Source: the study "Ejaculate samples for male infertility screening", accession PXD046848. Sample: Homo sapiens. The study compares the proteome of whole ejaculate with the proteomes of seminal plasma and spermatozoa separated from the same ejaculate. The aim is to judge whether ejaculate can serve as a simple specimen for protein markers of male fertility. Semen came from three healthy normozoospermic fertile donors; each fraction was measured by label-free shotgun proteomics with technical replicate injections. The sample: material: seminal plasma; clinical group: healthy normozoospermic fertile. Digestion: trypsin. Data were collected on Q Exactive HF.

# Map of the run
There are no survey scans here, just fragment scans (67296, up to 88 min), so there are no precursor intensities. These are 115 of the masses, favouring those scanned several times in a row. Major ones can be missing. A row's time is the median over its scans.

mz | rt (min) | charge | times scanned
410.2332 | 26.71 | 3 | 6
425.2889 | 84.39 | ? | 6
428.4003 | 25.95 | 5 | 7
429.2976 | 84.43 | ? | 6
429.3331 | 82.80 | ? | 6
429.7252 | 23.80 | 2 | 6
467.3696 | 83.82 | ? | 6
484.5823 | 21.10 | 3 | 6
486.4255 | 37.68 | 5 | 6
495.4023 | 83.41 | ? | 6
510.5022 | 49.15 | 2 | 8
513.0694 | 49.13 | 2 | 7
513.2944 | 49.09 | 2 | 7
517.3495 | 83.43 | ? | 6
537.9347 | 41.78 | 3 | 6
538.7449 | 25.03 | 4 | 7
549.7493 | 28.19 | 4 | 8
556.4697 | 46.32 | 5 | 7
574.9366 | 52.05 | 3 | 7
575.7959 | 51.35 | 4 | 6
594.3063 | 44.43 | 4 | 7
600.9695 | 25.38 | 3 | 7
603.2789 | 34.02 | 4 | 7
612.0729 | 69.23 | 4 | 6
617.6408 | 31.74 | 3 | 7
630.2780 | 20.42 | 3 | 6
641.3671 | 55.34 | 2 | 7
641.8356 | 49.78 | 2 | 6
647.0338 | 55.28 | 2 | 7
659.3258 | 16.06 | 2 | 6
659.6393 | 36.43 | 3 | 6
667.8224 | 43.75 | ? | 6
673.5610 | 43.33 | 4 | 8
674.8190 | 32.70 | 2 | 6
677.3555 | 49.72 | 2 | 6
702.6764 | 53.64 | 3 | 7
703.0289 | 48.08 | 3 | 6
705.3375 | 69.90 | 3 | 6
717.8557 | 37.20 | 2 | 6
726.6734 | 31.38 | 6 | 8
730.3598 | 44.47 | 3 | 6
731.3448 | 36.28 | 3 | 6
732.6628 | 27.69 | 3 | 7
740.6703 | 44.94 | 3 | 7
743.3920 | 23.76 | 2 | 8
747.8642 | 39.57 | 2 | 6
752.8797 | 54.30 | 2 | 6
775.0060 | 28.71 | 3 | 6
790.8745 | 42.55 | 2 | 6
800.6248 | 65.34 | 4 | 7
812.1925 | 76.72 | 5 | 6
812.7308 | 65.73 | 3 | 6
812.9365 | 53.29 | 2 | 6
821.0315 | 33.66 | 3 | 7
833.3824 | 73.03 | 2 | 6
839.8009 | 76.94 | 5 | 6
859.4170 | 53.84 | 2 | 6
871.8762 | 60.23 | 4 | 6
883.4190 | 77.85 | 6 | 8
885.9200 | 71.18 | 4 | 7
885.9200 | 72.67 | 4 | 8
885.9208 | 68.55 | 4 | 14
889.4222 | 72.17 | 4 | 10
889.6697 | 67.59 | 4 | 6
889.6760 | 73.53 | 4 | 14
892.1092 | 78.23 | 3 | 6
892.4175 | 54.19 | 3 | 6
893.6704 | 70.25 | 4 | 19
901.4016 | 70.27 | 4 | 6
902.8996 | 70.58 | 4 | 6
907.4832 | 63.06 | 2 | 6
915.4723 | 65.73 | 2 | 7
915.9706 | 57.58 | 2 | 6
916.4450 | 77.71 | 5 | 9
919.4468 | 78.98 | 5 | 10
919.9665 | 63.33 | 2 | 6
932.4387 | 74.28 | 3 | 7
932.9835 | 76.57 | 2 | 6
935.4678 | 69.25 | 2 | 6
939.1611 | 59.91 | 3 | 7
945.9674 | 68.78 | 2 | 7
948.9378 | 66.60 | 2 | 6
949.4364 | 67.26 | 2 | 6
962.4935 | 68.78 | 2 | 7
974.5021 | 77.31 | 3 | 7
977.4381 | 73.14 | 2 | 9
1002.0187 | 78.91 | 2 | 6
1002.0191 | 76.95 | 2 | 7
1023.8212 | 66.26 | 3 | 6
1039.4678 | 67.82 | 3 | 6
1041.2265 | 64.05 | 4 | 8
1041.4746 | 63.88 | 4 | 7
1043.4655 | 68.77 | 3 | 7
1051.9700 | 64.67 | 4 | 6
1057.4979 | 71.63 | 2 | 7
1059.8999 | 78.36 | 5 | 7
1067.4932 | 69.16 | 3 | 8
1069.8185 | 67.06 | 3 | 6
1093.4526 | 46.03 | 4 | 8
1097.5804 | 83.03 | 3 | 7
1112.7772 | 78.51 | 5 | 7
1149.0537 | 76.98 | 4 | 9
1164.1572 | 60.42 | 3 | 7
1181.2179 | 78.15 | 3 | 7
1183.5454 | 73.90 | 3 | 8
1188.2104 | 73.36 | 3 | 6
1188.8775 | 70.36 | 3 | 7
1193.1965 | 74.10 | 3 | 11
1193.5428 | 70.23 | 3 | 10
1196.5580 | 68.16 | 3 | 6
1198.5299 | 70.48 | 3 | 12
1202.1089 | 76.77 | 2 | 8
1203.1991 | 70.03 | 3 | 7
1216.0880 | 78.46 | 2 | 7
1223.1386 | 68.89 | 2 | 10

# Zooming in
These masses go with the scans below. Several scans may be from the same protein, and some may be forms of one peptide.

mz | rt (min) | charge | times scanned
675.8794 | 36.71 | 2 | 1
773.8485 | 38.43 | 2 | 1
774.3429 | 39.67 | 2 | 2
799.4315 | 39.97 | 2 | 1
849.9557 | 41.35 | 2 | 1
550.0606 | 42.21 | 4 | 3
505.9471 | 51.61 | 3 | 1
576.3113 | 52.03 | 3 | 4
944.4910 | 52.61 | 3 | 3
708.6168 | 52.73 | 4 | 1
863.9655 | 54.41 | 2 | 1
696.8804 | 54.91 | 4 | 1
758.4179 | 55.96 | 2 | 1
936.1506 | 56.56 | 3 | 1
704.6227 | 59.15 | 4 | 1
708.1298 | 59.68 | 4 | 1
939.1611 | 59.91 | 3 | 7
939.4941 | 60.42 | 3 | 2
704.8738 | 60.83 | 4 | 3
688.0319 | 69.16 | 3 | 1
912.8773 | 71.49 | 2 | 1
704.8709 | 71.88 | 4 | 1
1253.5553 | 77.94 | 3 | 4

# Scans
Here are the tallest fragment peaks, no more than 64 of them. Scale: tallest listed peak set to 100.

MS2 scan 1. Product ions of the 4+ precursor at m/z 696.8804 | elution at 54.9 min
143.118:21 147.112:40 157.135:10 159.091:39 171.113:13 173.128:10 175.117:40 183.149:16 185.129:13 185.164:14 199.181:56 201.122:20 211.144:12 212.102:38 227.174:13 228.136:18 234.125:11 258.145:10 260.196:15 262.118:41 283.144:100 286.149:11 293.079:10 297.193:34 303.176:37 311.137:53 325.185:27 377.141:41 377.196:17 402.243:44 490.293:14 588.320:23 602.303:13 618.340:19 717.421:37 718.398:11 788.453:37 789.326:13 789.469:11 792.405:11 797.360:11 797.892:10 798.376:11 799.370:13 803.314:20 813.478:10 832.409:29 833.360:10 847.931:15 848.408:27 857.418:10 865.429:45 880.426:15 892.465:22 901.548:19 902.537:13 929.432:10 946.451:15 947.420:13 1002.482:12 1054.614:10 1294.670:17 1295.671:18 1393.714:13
Hits:
* NFDIPKSVRPNDEVTAVLAVQTELK at M+1 (85%)
* something unlisted (15%)
From: Prolactin-inducible protein (PIP, P12273)
Assignments: 147.112 = y1 | 234.125 = a2 | 260.196 = y2 | 262.118 = b2 | 377.141 = b3 | 490.293 = y4 | 618.340 = y5 | 717.421 = y6 | 788.453 = y7 | 797.892 = b14-NH3(2+) | 847.931 = b15-H2O(2+) | 848.408 = b15-NH3(2+) | 892.465 = b16(2+) | 901.548 = y8 | 1054.614 = y10-NH3

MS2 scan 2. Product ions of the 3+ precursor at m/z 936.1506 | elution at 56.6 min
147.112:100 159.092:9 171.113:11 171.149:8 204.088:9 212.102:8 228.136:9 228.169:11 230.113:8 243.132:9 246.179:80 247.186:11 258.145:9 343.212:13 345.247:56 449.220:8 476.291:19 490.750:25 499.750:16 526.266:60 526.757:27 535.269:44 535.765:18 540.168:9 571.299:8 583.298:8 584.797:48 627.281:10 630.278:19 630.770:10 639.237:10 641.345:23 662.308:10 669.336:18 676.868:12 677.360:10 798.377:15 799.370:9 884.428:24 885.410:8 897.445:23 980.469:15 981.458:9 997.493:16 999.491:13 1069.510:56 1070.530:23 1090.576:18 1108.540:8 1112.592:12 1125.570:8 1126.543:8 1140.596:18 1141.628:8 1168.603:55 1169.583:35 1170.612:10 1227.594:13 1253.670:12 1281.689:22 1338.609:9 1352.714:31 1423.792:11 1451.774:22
Hits:
* SVRPNDEVTAVLAVQTELKEC(+47.98)MVVK (90%)
From: Prolactin-inducible protein (PIP, P12273)
Assignments: 147.112 = y1 | 171.113 = internal AV | 212.102 = internal PN | 228.136 = internal VQ | 228.169 = y2-H2O | 230.113 = internal QT | 243.132 = internal EL | 246.179 = y2 | 258.145 = internal KE | 343.212 = b3 | 345.247 = y3 | 449.220 = b8(2+) | 476.291 = y4 | 490.750 = b9-H2O(2+) | 499.750 = b9(2+) | 526.266 = b10-H2O(2+) | 526.757 = b10-NH3(2+) | 535.269 = b10(2+) | 584.797 = b11(2+) | 627.281 = y5 | 641.345 = b12(2+) | 669.336 = b6 | 676.868 = b13(2+) | 798.377 = b7 | 884.428 = y7 | 897.445 = b8 | 980.469 = b9-H2O | 981.458 = b9-NH3 | 997.493 = y8 | 1069.510 = b10 | 1090.576 = b20(2+) | 1108.540 = y9-H2O | 1126.543 = y9 | 1140.596 = a11 | 1168.603 = b11 | 1227.594 = y10 | 1281.689 = b12 | 1338.609 = y11-NH3 | 1352.714 = b13 | 1423.792 = a14 | 1451.774 = b14

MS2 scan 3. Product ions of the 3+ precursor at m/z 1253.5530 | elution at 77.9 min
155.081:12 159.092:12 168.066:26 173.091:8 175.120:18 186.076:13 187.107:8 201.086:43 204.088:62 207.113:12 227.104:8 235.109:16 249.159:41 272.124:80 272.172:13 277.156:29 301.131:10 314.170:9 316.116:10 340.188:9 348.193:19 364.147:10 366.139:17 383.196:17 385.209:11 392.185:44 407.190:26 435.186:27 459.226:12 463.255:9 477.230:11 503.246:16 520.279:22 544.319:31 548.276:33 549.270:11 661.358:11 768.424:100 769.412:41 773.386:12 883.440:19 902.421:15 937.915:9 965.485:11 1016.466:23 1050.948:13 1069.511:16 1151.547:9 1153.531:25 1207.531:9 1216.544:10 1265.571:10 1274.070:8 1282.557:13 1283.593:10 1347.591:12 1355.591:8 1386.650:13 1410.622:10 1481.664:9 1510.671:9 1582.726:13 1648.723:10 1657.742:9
Hits:
* AEAYLIEEMYDEAIQDYETAQEHNENDQQIR (99%)
From: DnaJ homolog subfamily C member 3 (DNAJC3, Q13217)
Assignments: 173.091 = a2 | 175.120 = y1 | 201.086 = b2 | 272.124 = b3 | 314.170 = internal EAI | 348.193 = internal AYL | 364.147 = internal EAY | 407.190 = a4 | 435.186 = b4 | 477.230 = internal EAYL | 544.319 = y4 | 548.276 = b5 | 661.358 = b6 | 773.386 = y6 | 902.421 = y7 | 937.915 = y15(2+) | 1016.466 = y8 | 1050.948 = y17-NH3(2+) | 1153.531 = y9 | 1207.531 = y20-NH3(2+) | 1265.571 = y10-NH3 | 1282.557 = y10 | 1410.622 = y11 | 1481.664 = y12 | 1510.671 = b13-H2O | 1582.726 = y13

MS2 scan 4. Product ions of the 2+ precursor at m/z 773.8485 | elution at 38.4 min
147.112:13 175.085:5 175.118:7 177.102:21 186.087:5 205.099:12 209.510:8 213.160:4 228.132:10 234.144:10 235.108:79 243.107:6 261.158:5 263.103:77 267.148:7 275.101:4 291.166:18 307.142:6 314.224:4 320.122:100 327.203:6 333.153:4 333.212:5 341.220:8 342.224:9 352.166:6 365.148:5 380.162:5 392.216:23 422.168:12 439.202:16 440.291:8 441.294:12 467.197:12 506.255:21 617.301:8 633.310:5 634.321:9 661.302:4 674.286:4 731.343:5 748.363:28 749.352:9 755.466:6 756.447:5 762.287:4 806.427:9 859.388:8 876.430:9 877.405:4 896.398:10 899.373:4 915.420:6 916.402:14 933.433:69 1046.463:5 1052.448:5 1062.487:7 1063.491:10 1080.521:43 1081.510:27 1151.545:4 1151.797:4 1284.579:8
Hits:
* DFGFFGQNQNTGSK (99%)
From: DnaJ homolog subfamily B member 9 (DNAJB9, Q9UBS3)
Assignments: 147.112 = y1 | 177.102 = internal FG-CO | 186.087 = internal GQ | 205.099 = internal FG | 234.144 = y2 | 235.108 = a2 | 243.107 = internal QN | 263.103 = b2 | 291.166 = y3 | 320.122 = b3 | 333.153 = internal FGQ | 352.166 = internal FGF | 392.216 = y4 | 467.197 = b4 | 506.255 = y5 | 617.301 = y6-NH3 | 634.321 = y6 | 731.343 = y7-NH3 | 748.363 = y7 | 859.388 = y8-NH3 | 876.430 = y8 | 915.420 = y9-H2O | 916.402 = y9-NH3 | 933.433 = y9 | 1062.487 = y10-H2O | 1063.491 = y10-NH3 | 1080.521 = y10 | 1284.579 = y12

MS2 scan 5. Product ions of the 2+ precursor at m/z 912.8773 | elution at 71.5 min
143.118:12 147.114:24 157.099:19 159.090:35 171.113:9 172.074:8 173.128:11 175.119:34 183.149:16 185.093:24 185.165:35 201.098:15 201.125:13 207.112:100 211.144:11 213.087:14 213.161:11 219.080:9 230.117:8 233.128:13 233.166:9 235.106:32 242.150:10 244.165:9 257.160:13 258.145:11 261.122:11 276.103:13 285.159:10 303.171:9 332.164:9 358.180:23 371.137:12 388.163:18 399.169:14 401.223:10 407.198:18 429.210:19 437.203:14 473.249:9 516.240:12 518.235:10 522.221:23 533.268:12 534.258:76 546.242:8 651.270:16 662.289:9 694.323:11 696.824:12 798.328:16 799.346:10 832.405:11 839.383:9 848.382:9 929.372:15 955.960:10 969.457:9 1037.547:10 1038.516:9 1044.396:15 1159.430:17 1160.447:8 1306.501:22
Hits:
* SFGGGLFDDMFEDMEK (99%)
From: DnaJ homolog subfamily B member 9 (DNAJB9, Q9UBS3)
Assignments: 147.114 = y1 | 207.112 = a2 | 235.106 = b2 | 258.145 = y2-H2O | 388.163 = b5-H2O | 407.198 = y3 | 522.221 = y4 | 651.270 = y5 | 798.328 = y6 | 929.372 = y7 | 1044.396 = y8 | 1159.430 = y9 | 1306.501 = y10

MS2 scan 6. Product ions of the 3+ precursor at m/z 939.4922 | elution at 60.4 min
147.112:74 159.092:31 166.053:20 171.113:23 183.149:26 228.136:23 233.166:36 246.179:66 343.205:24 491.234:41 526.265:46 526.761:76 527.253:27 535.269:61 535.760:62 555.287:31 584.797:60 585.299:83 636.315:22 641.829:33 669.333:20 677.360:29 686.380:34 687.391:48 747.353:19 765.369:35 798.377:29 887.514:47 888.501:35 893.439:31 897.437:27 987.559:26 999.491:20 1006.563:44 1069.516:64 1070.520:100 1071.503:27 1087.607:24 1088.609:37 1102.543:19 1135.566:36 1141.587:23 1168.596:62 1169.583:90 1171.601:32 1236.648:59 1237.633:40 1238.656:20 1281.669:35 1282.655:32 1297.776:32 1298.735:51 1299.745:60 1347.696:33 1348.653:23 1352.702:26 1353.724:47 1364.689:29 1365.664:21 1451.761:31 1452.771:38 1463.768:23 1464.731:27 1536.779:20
Hits: unknown

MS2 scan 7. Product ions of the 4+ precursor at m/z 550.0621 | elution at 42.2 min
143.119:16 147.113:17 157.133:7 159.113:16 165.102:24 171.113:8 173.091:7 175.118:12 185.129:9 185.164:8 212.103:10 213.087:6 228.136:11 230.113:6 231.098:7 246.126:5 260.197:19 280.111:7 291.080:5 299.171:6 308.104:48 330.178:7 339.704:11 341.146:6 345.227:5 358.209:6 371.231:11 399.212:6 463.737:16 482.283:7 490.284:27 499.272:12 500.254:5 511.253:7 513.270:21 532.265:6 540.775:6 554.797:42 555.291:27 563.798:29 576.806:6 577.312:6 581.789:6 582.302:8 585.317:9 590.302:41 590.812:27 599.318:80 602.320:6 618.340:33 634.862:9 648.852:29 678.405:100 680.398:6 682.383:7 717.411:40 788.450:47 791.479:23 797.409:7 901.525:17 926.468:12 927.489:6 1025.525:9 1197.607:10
Hits:
* KSVRPNDEVTAVLAVQTELK (99%)
From: Prolactin-inducible protein (PIP, P12273)
Assignments: 143.119 = internal AV-CO | 147.113 = y1 | 157.133 = internal LA-CO | 171.113 = internal AV | 173.091 = internal TA | 185.129 = internal LA | 212.103 = internal PN | 213.087 = internal TE-H2O | 228.136 = b6(3+) | 230.113 = internal QT | 231.098 = internal TE | 260.197 = y2 | 299.171 = internal AVQ | 371.231 = y3-H2O | 399.212 = b7(2+) | 463.737 = b8(2+) | 490.284 = y4 | 513.270 = b9(2+) | 554.797 = b10-H2O(2+) | 555.291 = b10-NH3(2+) | 563.798 = b10(2+) | 590.302 = b11-H2O(2+) | 590.812 = b11-NH3(2+) | 599.318 = b11(2+) | 618.340 = y5 | 648.852 = b12(2+) | 717.411 = y6 | 788.450 = y7 | 901.525 = y8 | 926.468 = b8 | 1025.525 = b9 | 1197.607 = b11

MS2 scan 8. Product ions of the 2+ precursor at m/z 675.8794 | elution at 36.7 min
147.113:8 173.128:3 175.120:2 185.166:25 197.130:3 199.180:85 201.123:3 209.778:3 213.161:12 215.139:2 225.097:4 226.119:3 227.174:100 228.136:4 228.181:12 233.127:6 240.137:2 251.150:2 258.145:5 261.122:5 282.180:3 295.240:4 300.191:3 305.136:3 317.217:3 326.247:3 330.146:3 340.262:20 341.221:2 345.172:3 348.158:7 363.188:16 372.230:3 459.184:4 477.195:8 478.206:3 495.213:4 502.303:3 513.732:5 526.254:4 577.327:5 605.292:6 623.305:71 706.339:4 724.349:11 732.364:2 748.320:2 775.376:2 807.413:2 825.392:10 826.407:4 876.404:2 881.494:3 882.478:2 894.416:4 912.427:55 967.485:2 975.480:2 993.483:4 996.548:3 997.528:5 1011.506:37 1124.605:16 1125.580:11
Hits:
* LLIVSTTPYSEK (99%)
From: RuvB-like 2 (RUVBL2, Q9Y230)
Assignments: 147.113 = y1 | 185.166 = internal IV-CO | 199.180 = a2 | 213.161 = internal IV | 227.174 = b2 | 233.127 = internal PY-CO | 258.145 = y2-H2O | 261.122 = internal PY | 282.180 = internal IVS-H2O | 300.191 = internal IVS | 326.247 = internal LIV | 330.146 = internal PYS-H2O | 340.262 = b3 | 345.172 = y3-H2O | 348.158 = internal PYS | 363.188 = y3 | 477.195 = internal PYSE | 526.254 = y4 | 605.292 = y5-H2O | 623.305 = y5 | 706.339 = y6-H2O | 724.349 = y6 | 825.392 = y7 | 894.416 = y8-H2O | 912.427 = y8 | 993.483 = y9-H2O | 1011.506 = y9 | 1124.605 = y10

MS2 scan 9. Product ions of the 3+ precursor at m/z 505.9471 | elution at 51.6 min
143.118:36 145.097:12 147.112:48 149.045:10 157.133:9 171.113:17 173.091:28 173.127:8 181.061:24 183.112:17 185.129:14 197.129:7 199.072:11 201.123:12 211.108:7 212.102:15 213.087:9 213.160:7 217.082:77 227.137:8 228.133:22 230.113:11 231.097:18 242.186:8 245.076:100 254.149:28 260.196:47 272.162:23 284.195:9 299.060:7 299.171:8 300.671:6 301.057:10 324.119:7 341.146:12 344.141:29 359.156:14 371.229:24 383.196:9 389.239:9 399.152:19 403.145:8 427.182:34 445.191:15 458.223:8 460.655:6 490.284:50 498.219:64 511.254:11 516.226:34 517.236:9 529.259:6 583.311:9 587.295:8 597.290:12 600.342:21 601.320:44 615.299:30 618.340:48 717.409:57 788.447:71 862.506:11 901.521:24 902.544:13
Against scan 7, the neutral mass is about 681.40 Da lighter. Shared peaks include scan 7's y1, y2, y4, y5, y6, y7 and y8.
Hits:
* DEVTAVLAVQTELK (99%)
From: Prolactin-inducible protein (PIP, P12273)
Assignments: 143.118 = internal AV-CO | 145.097 = internal TA-CO | 147.112 = y1 | 157.133 = internal LA-CO | 171.113 = internal AV | 173.091 = internal TA | 173.127 = internal VT-CO | 183.112 = internal VT-H2O | 185.129 = internal LA | 201.123 = internal VT | 212.102 = internal QT-H2O | 213.087 = internal TE-H2O | 213.160 = internal VL | 217.082 = a2 | 228.133 = internal VQ | 230.113 = internal QT | 231.097 = internal TE | 242.186 = y2-H2O | 245.076 = b2 | 260.196 = y2 | 284.195 = internal AVL | 299.171 = internal AVQ | 300.671 = y5-H2O(2+) | 341.146 = internal QTE-H2O | 344.141 = b3 | 359.156 = internal QTE | 371.229 = y3-H2O | 389.239 = y3 | 427.182 = b4-H2O | 445.191 = b4 | 458.223 = internal VQTE | 490.284 = y4 | 498.219 = b5-H2O | 516.226 = b5 | 597.290 = b6-H2O | 600.342 = y5-H2O | 601.320 = y5-NH3 | 615.299 = b6 | 618.340 = y5 | 717.409 = y6 | 788.447 = y7 | 901.521 = y8

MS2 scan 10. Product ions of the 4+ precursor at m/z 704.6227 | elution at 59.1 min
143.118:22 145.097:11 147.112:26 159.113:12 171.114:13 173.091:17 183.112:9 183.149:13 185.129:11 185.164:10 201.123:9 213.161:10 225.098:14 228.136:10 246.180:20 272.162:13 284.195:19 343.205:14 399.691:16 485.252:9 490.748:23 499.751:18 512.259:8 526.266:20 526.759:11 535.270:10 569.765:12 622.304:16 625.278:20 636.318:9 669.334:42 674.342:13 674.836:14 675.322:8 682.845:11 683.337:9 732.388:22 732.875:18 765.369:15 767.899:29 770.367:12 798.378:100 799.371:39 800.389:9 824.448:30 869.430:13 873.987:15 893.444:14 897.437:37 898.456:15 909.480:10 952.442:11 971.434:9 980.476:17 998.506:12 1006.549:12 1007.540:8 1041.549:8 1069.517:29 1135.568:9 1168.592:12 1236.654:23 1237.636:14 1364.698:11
Against scan 2, the neutral mass is about 9.03 Da heavier. The peaks in common include scan 2's b7, b8, b9(2+), b10, b10(2+), b11, y1 and y2. Moved by the same mass: scan 2's y5 to 636.318, y7 to 893.444, y9 to 1135.568.
Hits:
* SVRPNDEVTAVLAVQTELKEC(+57.02)MVVK (99%)
From: Prolactin-inducible protein (PIP, P12273)
Assignments: 143.118 = internal AV-CO | 145.097 = internal TA-CO | 147.112 = y1 | 159.113 = a2 | 171.114 = internal AV | 173.091 = internal TA | 183.112 = internal VT-H2O | 185.129 = internal LA | 185.164 = internal VL-CO | 201.123 = internal VT | 213.161 = internal VL | 228.136 = internal VQ | 246.180 = y2 | 272.162 = internal VTA | 284.195 = internal AVL | 343.205 = b3 | 399.691 = b7(2+) | 490.748 = b9-H2O(2+) | 499.751 = b9(2+) | 526.266 = b10-H2O(2+) | 526.759 = b10-NH3(2+) | 535.270 = b10(2+) | 636.318 = y5 | 669.334 = b6 | 674.342 = y11-NH3(2+) | 682.845 = y11(2+) | 732.388 = y12(2+) | 765.369 = y6 | 767.899 = y13(2+) | 798.378 = b7 | 824.448 = y14(2+) | 873.987 = y15(2+) | 893.444 = y7 | 897.437 = b8 | 909.480 = y16(2+) | 980.476 = b9-H2O | 998.506 = b9 | 1006.549 = y8 | 1069.517 = b10 | 1135.568 = y9 | 1168.592 = b11 | 1236.654 = y10 | 1364.698 = y11

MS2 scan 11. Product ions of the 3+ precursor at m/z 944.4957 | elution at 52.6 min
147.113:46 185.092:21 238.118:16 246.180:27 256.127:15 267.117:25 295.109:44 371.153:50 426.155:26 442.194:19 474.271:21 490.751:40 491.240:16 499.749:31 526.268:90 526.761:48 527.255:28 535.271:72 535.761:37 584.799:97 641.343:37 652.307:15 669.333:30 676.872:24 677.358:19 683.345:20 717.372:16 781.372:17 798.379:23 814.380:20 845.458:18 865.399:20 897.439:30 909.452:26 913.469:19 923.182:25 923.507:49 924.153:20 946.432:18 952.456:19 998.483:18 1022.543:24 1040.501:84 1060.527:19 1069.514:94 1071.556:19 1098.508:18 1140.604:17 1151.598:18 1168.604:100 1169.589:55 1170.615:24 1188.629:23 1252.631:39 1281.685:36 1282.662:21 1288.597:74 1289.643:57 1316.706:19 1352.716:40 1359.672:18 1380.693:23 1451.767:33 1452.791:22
Relative to scan 10, this peptide measures about 16.00 Da heavier. Recurring here: scan 10's b7, b8, b9(2+), b10, b10(2+), b11, y1 and y2. Shifted by that mass: that scan's y5 to 652.307, y6 to 781.372, y7 to 909.452, y8 to 1022.543, y10 to 1252.631.
Hits:
* SVRPNDEVTAVLAVQTELKEC(+57.02)M(+15.99)VVK (99%)
From: Prolactin-inducible protein (PIP, P12273)
Assignments: 147.113 = y1 | 246.180 = y2 | 490.751 = b9-H2O(2+) | 491.240 = b9-NH3(2+) | 499.749 = b9(2+) | 526.268 = b10-H2O(2+) | 526.761 = b10-NH3(2+) | 535.271 = b10(2+) | 584.799 = b11(2+) | 641.343 = b12(2+) | 652.307 = y5 | 669.333 = b6 | 676.872 = b13(2+) | 781.372 = y6 | 798.379 = b7 | 845.458 = y7-CH4SO | 897.439 = b8 | 909.452 = y7 | 998.483 = b9 | 1022.543 = y8 | 1069.514 = b10 | 1140.604 = a11 | 1151.598 = y9 | 1168.604 = b11 | 1170.615 = b21(2+) | 1188.629 = y10-CH4SO | 1252.631 = y10 | 1281.685 = b12 | 1352.716 = b13 | 1380.693 = y11 | 1451.767 = b14

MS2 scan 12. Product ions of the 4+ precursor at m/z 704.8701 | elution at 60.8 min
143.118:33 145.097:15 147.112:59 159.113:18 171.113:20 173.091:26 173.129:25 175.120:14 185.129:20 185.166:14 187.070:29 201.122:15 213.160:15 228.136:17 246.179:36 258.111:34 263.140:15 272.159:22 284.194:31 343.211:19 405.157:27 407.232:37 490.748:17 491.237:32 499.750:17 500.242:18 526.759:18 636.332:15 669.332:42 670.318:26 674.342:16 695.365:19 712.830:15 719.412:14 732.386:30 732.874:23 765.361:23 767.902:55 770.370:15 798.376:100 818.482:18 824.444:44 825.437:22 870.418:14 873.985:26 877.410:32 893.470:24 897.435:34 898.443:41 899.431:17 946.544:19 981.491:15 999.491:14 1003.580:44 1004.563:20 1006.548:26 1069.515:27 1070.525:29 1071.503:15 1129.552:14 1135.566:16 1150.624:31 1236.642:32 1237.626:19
Hits:
* SVRPNDEVTAVLAVQTELKEC(+57.02)MVVK at M+1 (40%)
* something unlisted (60%)
From: Prolactin-inducible protein (PIP, P12273), if the peptide is right
Assignments: 143.118 = internal AV-CO | 145.097 = internal TA-CO | 147.112 = y1 | 159.113 = a2 | 171.113 = internal AV | 173.091 = internal TA | 173.129 = y3(2+) | 185.129 = internal LA | 185.166 = internal VL-CO | 201.122 = internal VT | 213.160 = internal VL | 228.136 = internal VQ | 246.179 = y2 | 272.159 = internal VTA | 343.211 = b3 | 490.748 = b9-H2O(2+) | 491.237 = b9-NH3(2+) | 499.750 = b9(2+) | 526.759 = b10-NH3(2+) | 636.332 = y5 | 669.332 = b6 | 674.342 = y11-NH3(2+) | 732.386 = y12(2+) | 765.361 = y6 | 767.902 = y13(2+) | 798.376 = b7 | 824.444 = y14(2+) | 873.985 = y15(2+) | 893.470 = y7 | 897.435 = b8 | 898.443 = b8+i | 1006.548 = y8 | 1069.515 = b10 | 1070.525 = b10+i | 1135.566 = y9 | 1236.642 = y10

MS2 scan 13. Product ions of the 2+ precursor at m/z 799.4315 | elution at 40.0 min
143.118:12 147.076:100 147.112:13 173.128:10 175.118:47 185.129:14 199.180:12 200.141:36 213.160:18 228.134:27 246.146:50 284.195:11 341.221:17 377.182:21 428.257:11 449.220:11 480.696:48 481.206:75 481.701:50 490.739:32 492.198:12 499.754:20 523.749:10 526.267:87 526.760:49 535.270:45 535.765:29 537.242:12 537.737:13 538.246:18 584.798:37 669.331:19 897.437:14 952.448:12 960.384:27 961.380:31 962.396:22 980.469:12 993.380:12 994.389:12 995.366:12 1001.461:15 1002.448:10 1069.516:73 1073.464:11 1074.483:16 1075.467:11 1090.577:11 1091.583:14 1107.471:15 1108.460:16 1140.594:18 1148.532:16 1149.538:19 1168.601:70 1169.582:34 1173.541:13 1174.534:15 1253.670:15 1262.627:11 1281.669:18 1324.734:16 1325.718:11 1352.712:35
Relative to scan 10, this peptide measures about 1217.61 Da lighter. Recurring here: that scan's b6, b8, b9(2+), b10, b10(2+) and b11.
Hits:
* SVRPNDEVTAVLAVQ (99%)
From: Prolactin-inducible protein (PIP, P12273)
Assignments: 147.076 = y1 | 185.129 = internal LA | 213.160 = internal VL | 228.134 = y2-H2O | 246.146 = y2 | 284.195 = internal AVL | 449.220 = b8(2+) | 490.739 = b9-H2O(2+) | 499.754 = b9(2+) | 526.267 = b10-H2O(2+) | 526.760 = b10-NH3(2+) | 535.270 = b10(2+) | 584.798 = b11(2+) | 669.331 = b6 | 897.437 = b8 | 980.469 = b9-H2O | 1069.516 = b10 | 1140.594 = y11-H2O | 1168.601 = b11 | 1281.669 = b12 | 1352.712 = b13

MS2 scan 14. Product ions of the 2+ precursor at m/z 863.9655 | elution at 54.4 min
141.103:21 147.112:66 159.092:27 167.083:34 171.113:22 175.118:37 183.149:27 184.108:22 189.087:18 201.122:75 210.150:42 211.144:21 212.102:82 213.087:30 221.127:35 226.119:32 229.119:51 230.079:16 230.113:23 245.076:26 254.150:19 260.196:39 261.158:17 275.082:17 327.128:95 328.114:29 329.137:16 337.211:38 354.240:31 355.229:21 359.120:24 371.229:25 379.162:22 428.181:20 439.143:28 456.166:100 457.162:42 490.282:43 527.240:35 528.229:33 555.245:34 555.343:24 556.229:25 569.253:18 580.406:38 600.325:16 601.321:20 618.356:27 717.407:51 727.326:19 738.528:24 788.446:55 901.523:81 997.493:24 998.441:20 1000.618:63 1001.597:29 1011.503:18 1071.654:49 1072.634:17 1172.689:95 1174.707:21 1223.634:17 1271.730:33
Relative to scan 9, this peptide measures about 211.10 Da heavier. Recurring here: that scan's y1, y2, y4, y6, y7 and y8. Shifted by that mass: scan 9's b2 to 456.166 (b4 here), b3 to 555.245 (b5 here), b5 to 727.326 (b7 here).
Hits:
* PNDEVTAVLAVQTELK (99%)
From: Prolactin-inducible protein (PIP, P12273)
Assignments: 147.112 = y1 | 171.113 = internal AV | 184.108 = a2 | 201.122 = internal VT | 212.102 = b2 | 229.119 = internal EV | 230.113 = internal QT | 245.076 = internal DE | 260.196 = y2 | 327.128 = b3 | 359.120 = internal NDE | 371.229 = y3-H2O | 439.143 = b4-NH3 | 456.166 = b4 | 490.282 = y4 | 555.245 = b5 | 600.325 = y5-H2O | 601.321 = y5-NH3 | 618.356 = y5 | 717.407 = y6 | 727.326 = b7 | 788.446 = y7 | 901.523 = y8 | 1000.618 = y9 | 1071.654 = y10 | 1172.689 = y11

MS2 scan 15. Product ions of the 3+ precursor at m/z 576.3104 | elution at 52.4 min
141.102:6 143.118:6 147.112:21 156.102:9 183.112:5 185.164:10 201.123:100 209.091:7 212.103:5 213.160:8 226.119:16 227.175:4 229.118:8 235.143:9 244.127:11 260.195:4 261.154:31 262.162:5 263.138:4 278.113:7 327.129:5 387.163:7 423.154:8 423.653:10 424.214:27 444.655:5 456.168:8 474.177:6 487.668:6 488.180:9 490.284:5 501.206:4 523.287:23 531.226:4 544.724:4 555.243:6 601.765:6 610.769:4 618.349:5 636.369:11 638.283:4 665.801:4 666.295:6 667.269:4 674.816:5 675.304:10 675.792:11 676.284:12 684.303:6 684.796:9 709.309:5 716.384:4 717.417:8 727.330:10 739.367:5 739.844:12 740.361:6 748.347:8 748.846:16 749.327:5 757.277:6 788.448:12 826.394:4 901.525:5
The same neutral mass as scan 14, at another charge, but 2 min earlier. Recurring here: that scan's b7, y1, y2, y4, y5, y6, y7 and y8.
Hits:
* PNDEVTAVLAVQTELK (99%)
From: Prolactin-inducible protein (PIP, P12273)
Assignments: 147.112 = y1 | 212.103 = b2 | 260.195 = y2 | 327.129 = b3 | 456.168 = b4 | 490.284 = y4 | 555.243 = b5 | 618.349 = y5 | 638.283 = b6-H2O | 709.309 = b7-H2O | 717.417 = y6 | 727.330 = b7 | 788.448 = y7 | 826.394 = b8 | 901.525 = y8

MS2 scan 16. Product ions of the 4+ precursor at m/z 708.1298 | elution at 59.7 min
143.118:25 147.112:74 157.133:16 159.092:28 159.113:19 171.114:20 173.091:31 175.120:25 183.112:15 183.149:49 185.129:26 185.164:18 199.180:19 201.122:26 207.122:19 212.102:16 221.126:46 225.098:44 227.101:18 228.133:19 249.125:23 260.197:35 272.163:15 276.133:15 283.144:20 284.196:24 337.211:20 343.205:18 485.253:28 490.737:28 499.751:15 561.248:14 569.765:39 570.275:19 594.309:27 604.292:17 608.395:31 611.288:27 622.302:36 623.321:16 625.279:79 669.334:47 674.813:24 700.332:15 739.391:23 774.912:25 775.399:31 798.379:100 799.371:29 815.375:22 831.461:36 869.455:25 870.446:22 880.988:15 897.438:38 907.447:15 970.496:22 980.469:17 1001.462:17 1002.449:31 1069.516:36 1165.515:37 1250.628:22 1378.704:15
Compared with scan 10, the neutral mass is about 14.03 Da heavier. The peaks in common include scan 10's b3, b6, b7, b8, b9(2+), b10 and y1. Moved by the same mass, divided by the ion's charge: scan 10's y11 to 1378.704, y12(2+) to 739.391, y13(2+) to 774.912, y14(2+) to 831.461, y15(2+) to 880.988.
Hits:
* SVRPNDEVTAVLAVQTELKEC(+71.04)MVVK (65%)
* something unlisted (35%)
From: Prolactin-inducible protein (PIP, P12273), if the peptide is right
Assignments: 147.112 = y1 | 159.113 = a2 | 272.163 = internal VTA | 284.196 = internal AVL | 343.205 = b3 | 490.737 = b9-H2O(2+) | 499.751 = b9(2+) | 669.334 = b6 | 739.391 = y12(2+) | 774.912 = y13(2+) | 798.379 = b7 | 831.461 = y14(2+) | 880.988 = y15(2+) | 897.438 = b8 | 980.469 = b9-H2O | 1069.516 = b10 | 1250.628 = y10 | 1378.704 = y11

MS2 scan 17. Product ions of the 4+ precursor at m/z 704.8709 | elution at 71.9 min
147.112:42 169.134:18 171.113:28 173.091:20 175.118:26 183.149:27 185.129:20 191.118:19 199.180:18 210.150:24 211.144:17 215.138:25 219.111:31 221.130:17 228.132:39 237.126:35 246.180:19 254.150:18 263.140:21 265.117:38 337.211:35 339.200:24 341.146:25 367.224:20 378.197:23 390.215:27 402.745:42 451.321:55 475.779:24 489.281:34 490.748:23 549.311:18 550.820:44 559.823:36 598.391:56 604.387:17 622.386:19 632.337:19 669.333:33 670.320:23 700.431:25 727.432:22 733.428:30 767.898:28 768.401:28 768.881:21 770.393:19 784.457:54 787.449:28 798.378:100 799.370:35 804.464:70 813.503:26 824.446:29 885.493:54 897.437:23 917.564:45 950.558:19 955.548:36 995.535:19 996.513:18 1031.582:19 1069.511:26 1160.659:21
Hits:
* SVRPNDEVTAVLAVQTELKEC(+57.02)MVVK at M+1 (55%)
* something unlisted (45%)
From: Prolactin-inducible protein (PIP, P12273), if the peptide is right
Assignments: 147.112 = y1 | 246.180 = y2 | 490.748 = b9-H2O(2+) | 632.337 = b12-H2O(2+) | 669.333 = b6 | 767.898 = y13(2+) | 768.401 = y13(2+)+i | 798.378 = b7 | 824.446 = y14(2+) | 897.437 = b8 | 1069.511 = b10

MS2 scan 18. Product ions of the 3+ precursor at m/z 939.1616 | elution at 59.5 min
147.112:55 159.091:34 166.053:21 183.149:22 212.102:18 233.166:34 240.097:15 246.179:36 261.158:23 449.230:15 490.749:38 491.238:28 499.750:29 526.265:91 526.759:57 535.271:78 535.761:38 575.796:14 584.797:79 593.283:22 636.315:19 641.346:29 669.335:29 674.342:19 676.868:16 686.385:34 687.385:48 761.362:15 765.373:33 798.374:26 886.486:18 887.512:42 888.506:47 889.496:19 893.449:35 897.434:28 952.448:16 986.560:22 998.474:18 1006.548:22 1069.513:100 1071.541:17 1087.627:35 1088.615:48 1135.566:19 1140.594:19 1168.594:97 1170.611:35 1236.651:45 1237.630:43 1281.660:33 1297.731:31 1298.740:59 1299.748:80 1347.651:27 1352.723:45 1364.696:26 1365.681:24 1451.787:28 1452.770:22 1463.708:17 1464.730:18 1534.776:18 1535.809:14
The same neutral mass as scan 10, in a different charge state and at about the same time. Recurring here: that scan's y2, y5, y6, y7, y8, y9, y10 and y11.
Hits:
* SVRPNDEVTAVLAVQTELKEC(+57.02)MVVK (99%)
From: Prolactin-inducible protein (PIP, P12273)
Assignments: 147.112 = y1 | 212.102 = internal PN | 246.179 = y2 | 449.230 = b8(2+) | 490.749 = b9-H2O(2+) | 491.238 = b9-NH3(2+) | 499.750 = b9(2+) | 526.265 = b10-H2O(2+) | 526.759 = b10-NH3(2+) | 535.271 = b10(2+) | 575.796 = b11-H2O(2+) | 584.797 = b11(2+) | 636.315 = y5 | 641.346 = b12(2+) | 669.335 = b6 | 674.342 = y11-NH3(2+) | 676.868 = b13(2+) | 765.373 = y6 | 798.374 = b7 | 893.449 = y7 | 897.434 = b8 | 998.474 = b9 | 1006.548 = y8 | 1069.513 = b10 | 1135.566 = y9 | 1140.594 = a11 | 1168.594 = b11 | 1170.611 = b21(2+) | 1236.651 = y10 | 1281.660 = b12 | 1347.651 = y11-NH3 | 1352.723 = b13 | 1364.696 = y11 | 1451.787 = b14 | 1534.776 = y13

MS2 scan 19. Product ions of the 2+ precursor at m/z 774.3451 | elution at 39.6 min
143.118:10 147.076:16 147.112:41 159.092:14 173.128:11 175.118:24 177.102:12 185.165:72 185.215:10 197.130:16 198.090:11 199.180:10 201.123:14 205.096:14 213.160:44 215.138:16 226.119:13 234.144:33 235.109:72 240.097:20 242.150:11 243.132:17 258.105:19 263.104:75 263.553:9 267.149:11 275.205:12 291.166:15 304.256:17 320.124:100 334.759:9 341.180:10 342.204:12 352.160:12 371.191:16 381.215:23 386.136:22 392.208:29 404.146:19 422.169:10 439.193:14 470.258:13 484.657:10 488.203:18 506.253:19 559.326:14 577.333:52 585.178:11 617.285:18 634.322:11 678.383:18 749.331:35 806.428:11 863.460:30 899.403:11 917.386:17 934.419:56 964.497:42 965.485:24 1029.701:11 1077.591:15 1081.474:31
Against scan 4, this peptide measures about 0.99 Da heavier. Shared peaks include that scan's b2, b3, y1, y2, y3, y4, y5 and y6. Moved by the same mass: that scan's y9 to 934.419.
Hits:
* DFGFFGQN(+0.98)QNTGSK (95%)
From: DnaJ homolog subfamily B member 9 (DNAJB9, Q9UBS3)
Assignments: 147.112 = y1 | 234.144 = y2 | 235.109 = a2 | 263.104 = b2 | 291.166 = y3 | 320.124 = b3 | 392.208 = y4 | 506.253 = y5 | 617.285 = y6-NH3 | 634.322 = y6 | 749.331 = y7 | 917.386 = y9-NH3 | 934.419 = y9 | 1081.474 = y10

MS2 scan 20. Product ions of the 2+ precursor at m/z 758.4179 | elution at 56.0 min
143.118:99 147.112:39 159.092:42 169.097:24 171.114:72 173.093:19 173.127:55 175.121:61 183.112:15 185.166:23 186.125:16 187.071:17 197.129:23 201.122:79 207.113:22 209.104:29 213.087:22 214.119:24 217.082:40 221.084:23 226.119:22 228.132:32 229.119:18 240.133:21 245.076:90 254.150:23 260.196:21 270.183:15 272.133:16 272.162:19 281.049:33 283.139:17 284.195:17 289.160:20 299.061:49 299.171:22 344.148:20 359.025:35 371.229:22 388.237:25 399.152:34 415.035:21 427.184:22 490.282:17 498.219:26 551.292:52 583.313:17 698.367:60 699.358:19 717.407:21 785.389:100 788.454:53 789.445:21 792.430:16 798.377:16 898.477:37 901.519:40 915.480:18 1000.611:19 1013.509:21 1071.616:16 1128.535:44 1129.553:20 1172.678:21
The same neutral mass as scan 9, in a different charge state, but 4 min later. The peaks in common include scan 9's b2, b3, y1, y2, y4, y6, y7 and y8.
Hits:
* DEVTAVLAVQTELK (99%)
From: Prolactin-inducible protein (PIP, P12273)
Assignments: 147.112 = y1 | 217.082 = a2 | 245.076 = b2 | 260.196 = y2 | 284.195 = internal AVL | 299.171 = internal AVQ | 344.148 = b3 | 371.229 = y3-H2O | 427.184 = b4-H2O | 490.282 = y4 | 498.219 = b5-H2O | 717.407 = y6 | 788.454 = y7 | 898.477 = b9 | 901.519 = y8 | 1000.611 = y9 | 1172.678 = y11

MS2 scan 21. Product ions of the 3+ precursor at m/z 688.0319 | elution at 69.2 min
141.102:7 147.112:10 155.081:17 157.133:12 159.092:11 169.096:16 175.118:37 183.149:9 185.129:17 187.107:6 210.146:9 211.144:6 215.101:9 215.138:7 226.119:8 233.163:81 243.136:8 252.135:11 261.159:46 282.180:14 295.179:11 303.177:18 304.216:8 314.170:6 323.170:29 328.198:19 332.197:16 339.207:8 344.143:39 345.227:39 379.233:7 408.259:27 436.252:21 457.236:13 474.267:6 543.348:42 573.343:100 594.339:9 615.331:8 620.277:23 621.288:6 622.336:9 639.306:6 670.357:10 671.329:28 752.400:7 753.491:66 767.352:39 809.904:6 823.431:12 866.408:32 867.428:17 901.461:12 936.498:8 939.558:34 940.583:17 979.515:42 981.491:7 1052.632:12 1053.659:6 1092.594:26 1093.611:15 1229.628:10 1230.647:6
Hits:
* FLALEASTHLLVFGMEQR (99%)
From: Left-right determination factor 1 (LEFTY1, O75610)
Assignments: 175.118 = y1 | 233.163 = a2 | 261.159 = b2 | 303.177 = y2 | 314.170 = internal ALE | 332.197 = b3 | 615.331 = y10(2+) | 620.277 = y5 | 767.352 = y6 | 866.408 = y7 | 901.461 = y16(2+) | 979.515 = y8 | 1092.594 = y9 | 1229.628 = y10

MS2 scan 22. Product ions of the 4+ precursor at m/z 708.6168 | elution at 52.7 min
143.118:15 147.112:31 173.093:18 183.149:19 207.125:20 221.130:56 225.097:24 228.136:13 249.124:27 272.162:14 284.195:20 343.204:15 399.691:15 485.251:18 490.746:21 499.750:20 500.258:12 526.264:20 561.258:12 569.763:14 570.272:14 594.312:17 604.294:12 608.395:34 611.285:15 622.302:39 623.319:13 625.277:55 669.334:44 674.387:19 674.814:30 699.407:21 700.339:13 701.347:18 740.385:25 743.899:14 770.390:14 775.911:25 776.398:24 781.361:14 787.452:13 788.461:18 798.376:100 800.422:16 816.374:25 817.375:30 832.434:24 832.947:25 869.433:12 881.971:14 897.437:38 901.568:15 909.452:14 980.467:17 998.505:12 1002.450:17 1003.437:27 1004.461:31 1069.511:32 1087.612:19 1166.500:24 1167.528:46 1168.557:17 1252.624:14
Same neutral mass as scan 11, at another charge and at about the same time. The peaks in common include scan 11's b8, b9, b9(2+), b10, y1, y6, y7 and y10.
Hits:
* SVRPNDEVTAVLAVQTELKEC(+57.02)M(+15.99)VVK (90%)
From: Prolactin-inducible protein (PIP, P12273)
Assignments: 147.112 = y1 | 272.162 = internal VTA | 284.195 = internal AVL | 343.204 = b3 | 399.691 = b7(2+) | 490.746 = b9-H2O(2+) | 499.750 = b9(2+) | 526.264 = b10-H2O(2+) | 669.334 = b6 | 740.385 = y12(2+) | 743.899 = y13-CH4SO(2+) | 775.911 = y13(2+) | 781.361 = y6 | 798.376 = b7 | 832.434 = y14(2+) | 881.971 = y15(2+) | 897.437 = b8 | 909.452 = y7 | 980.467 = b9-H2O | 998.505 = b9 | 1069.511 = b10 | 1252.624 = y10

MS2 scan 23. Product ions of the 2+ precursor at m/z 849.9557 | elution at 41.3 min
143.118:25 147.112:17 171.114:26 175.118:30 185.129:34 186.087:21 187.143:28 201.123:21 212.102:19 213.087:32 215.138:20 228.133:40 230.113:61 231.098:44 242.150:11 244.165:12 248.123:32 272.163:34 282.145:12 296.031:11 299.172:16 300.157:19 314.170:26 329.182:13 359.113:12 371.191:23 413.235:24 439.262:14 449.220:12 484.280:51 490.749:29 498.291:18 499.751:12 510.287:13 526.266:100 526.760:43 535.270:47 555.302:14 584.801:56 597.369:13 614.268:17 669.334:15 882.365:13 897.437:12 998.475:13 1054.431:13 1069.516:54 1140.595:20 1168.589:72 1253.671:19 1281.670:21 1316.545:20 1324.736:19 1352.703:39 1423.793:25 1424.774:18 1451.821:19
Against scan 13, the neutral mass is about 101.05 Da heavier. The peaks in common include that scan's b8(2+), b9(2+), b10, b10(2+), b11, b11(2+), b12 and b13. Moved by the same mass: scan 13's y1 to 248.123 (y2 here).
Hits:
* SVRPNDEVTAVLAVQT (99%)
From: Prolactin-inducible protein (PIP, P12273)
Assignments: 143.118 = internal AV-CO | 171.114 = internal AV | 185.129 = internal LA | 201.123 = internal VT | 212.102 = internal PN | 228.133 = internal VQ | 230.113 = y2-H2O | 231.098 = y2-NH3 | 248.123 = y2 | 299.172 = internal AVQ | 329.182 = y3-H2O | 449.220 = b8(2+) | 490.749 = b9-H2O(2+) | 499.751 = b9(2+) | 526.266 = b10-H2O(2+) | 526.760 = b10-NH3(2+) | 535.270 = b10(2+) | 584.801 = b11(2+) | 669.334 = b6 | 897.437 = b8 | 998.475 = b9 | 1069.516 = b10 | 1140.595 = a11 | 1168.589 = b11 | 1253.671 = a12 | 1281.670 = b12 | 1352.703 = b13

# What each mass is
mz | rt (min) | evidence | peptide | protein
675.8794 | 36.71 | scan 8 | LLIVSTTPYSEK | RUVBL2
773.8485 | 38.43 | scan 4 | DFGFFGQNQNTGSK | DNAJB9
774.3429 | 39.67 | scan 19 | DFGFFGQN(+0.98)QNTGSK | DNAJB9
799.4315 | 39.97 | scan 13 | SVRPNDEVTAVLAVQ | PIP
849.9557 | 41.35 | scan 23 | SVRPNDEVTAVLAVQT | PIP
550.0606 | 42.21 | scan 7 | KSVRPNDEVTAVLAVQTELK | PIP
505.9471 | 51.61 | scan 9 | DEVTAVLAVQTELK | PIP
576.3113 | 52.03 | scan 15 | PNDEVTAVLAVQTELK | PIP
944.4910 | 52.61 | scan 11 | SVRPNDEVTAVLAVQTELKEC(+57.02)M(+15.99)VVK | PIP
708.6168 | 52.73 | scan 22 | SVRPNDEVTAVLAVQTELKEC(+57.02)M(+15.99)VVK | PIP
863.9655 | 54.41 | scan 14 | PNDEVTAVLAVQTELK | PIP
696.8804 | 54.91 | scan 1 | NFDIPKSVRPNDEVTAVLAVQTELK at M+1 | PIP
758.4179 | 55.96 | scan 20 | DEVTAVLAVQTELK | PIP
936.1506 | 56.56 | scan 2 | SVRPNDEVTAVLAVQTELKEC(+47.98)MVVK | PIP
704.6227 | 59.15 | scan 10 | SVRPNDEVTAVLAVQTELKEC(+57.02)MVVK | PIP
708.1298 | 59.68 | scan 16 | SVRPNDEVTAVLAVQTELKEC(+71.04)MVVK (uncertain) | PIP, if the peptide is right
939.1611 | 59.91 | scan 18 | SVRPNDEVTAVLAVQTELKEC(+57.02)MVVK | PIP
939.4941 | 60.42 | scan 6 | no label | -
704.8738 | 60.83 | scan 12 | SVRPNDEVTAVLAVQTELKEC(+57.02)MVVK at M+1 (only a guess) | PIP, if the peptide is right
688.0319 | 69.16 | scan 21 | FLALEASTHLLVFGMEQR | LEFTY1
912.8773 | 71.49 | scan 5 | SFGGGLFDDMFEDMEK | DNAJB9
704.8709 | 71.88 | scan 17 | SVRPNDEVTAVLAVQTELKEC(+57.02)MVVK at M+1 (uncertain) | PIP, if the peptide is right
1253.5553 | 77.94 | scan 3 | AEAYLIEEMYDEAIQDYETAQEHNENDQQIR | DNAJC3

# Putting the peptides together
- Scans 1, 2, 7, 9, 10, 11, 13, 14, 15, 18, 20, 22 and 23: 7 peptides of Prolactin-inducible protein (PIP, P12273). These scans cover residues 39-69 of its 146 residues. Scans 12, 16 and 17 may belong here too.
- Scans 4, 5 and 19: 2 peptides of DnaJ homolog subfamily B member 9 (DNAJB9, Q9UBS3). These scans cover residues 121-134 and 160-175 of its 223 residues.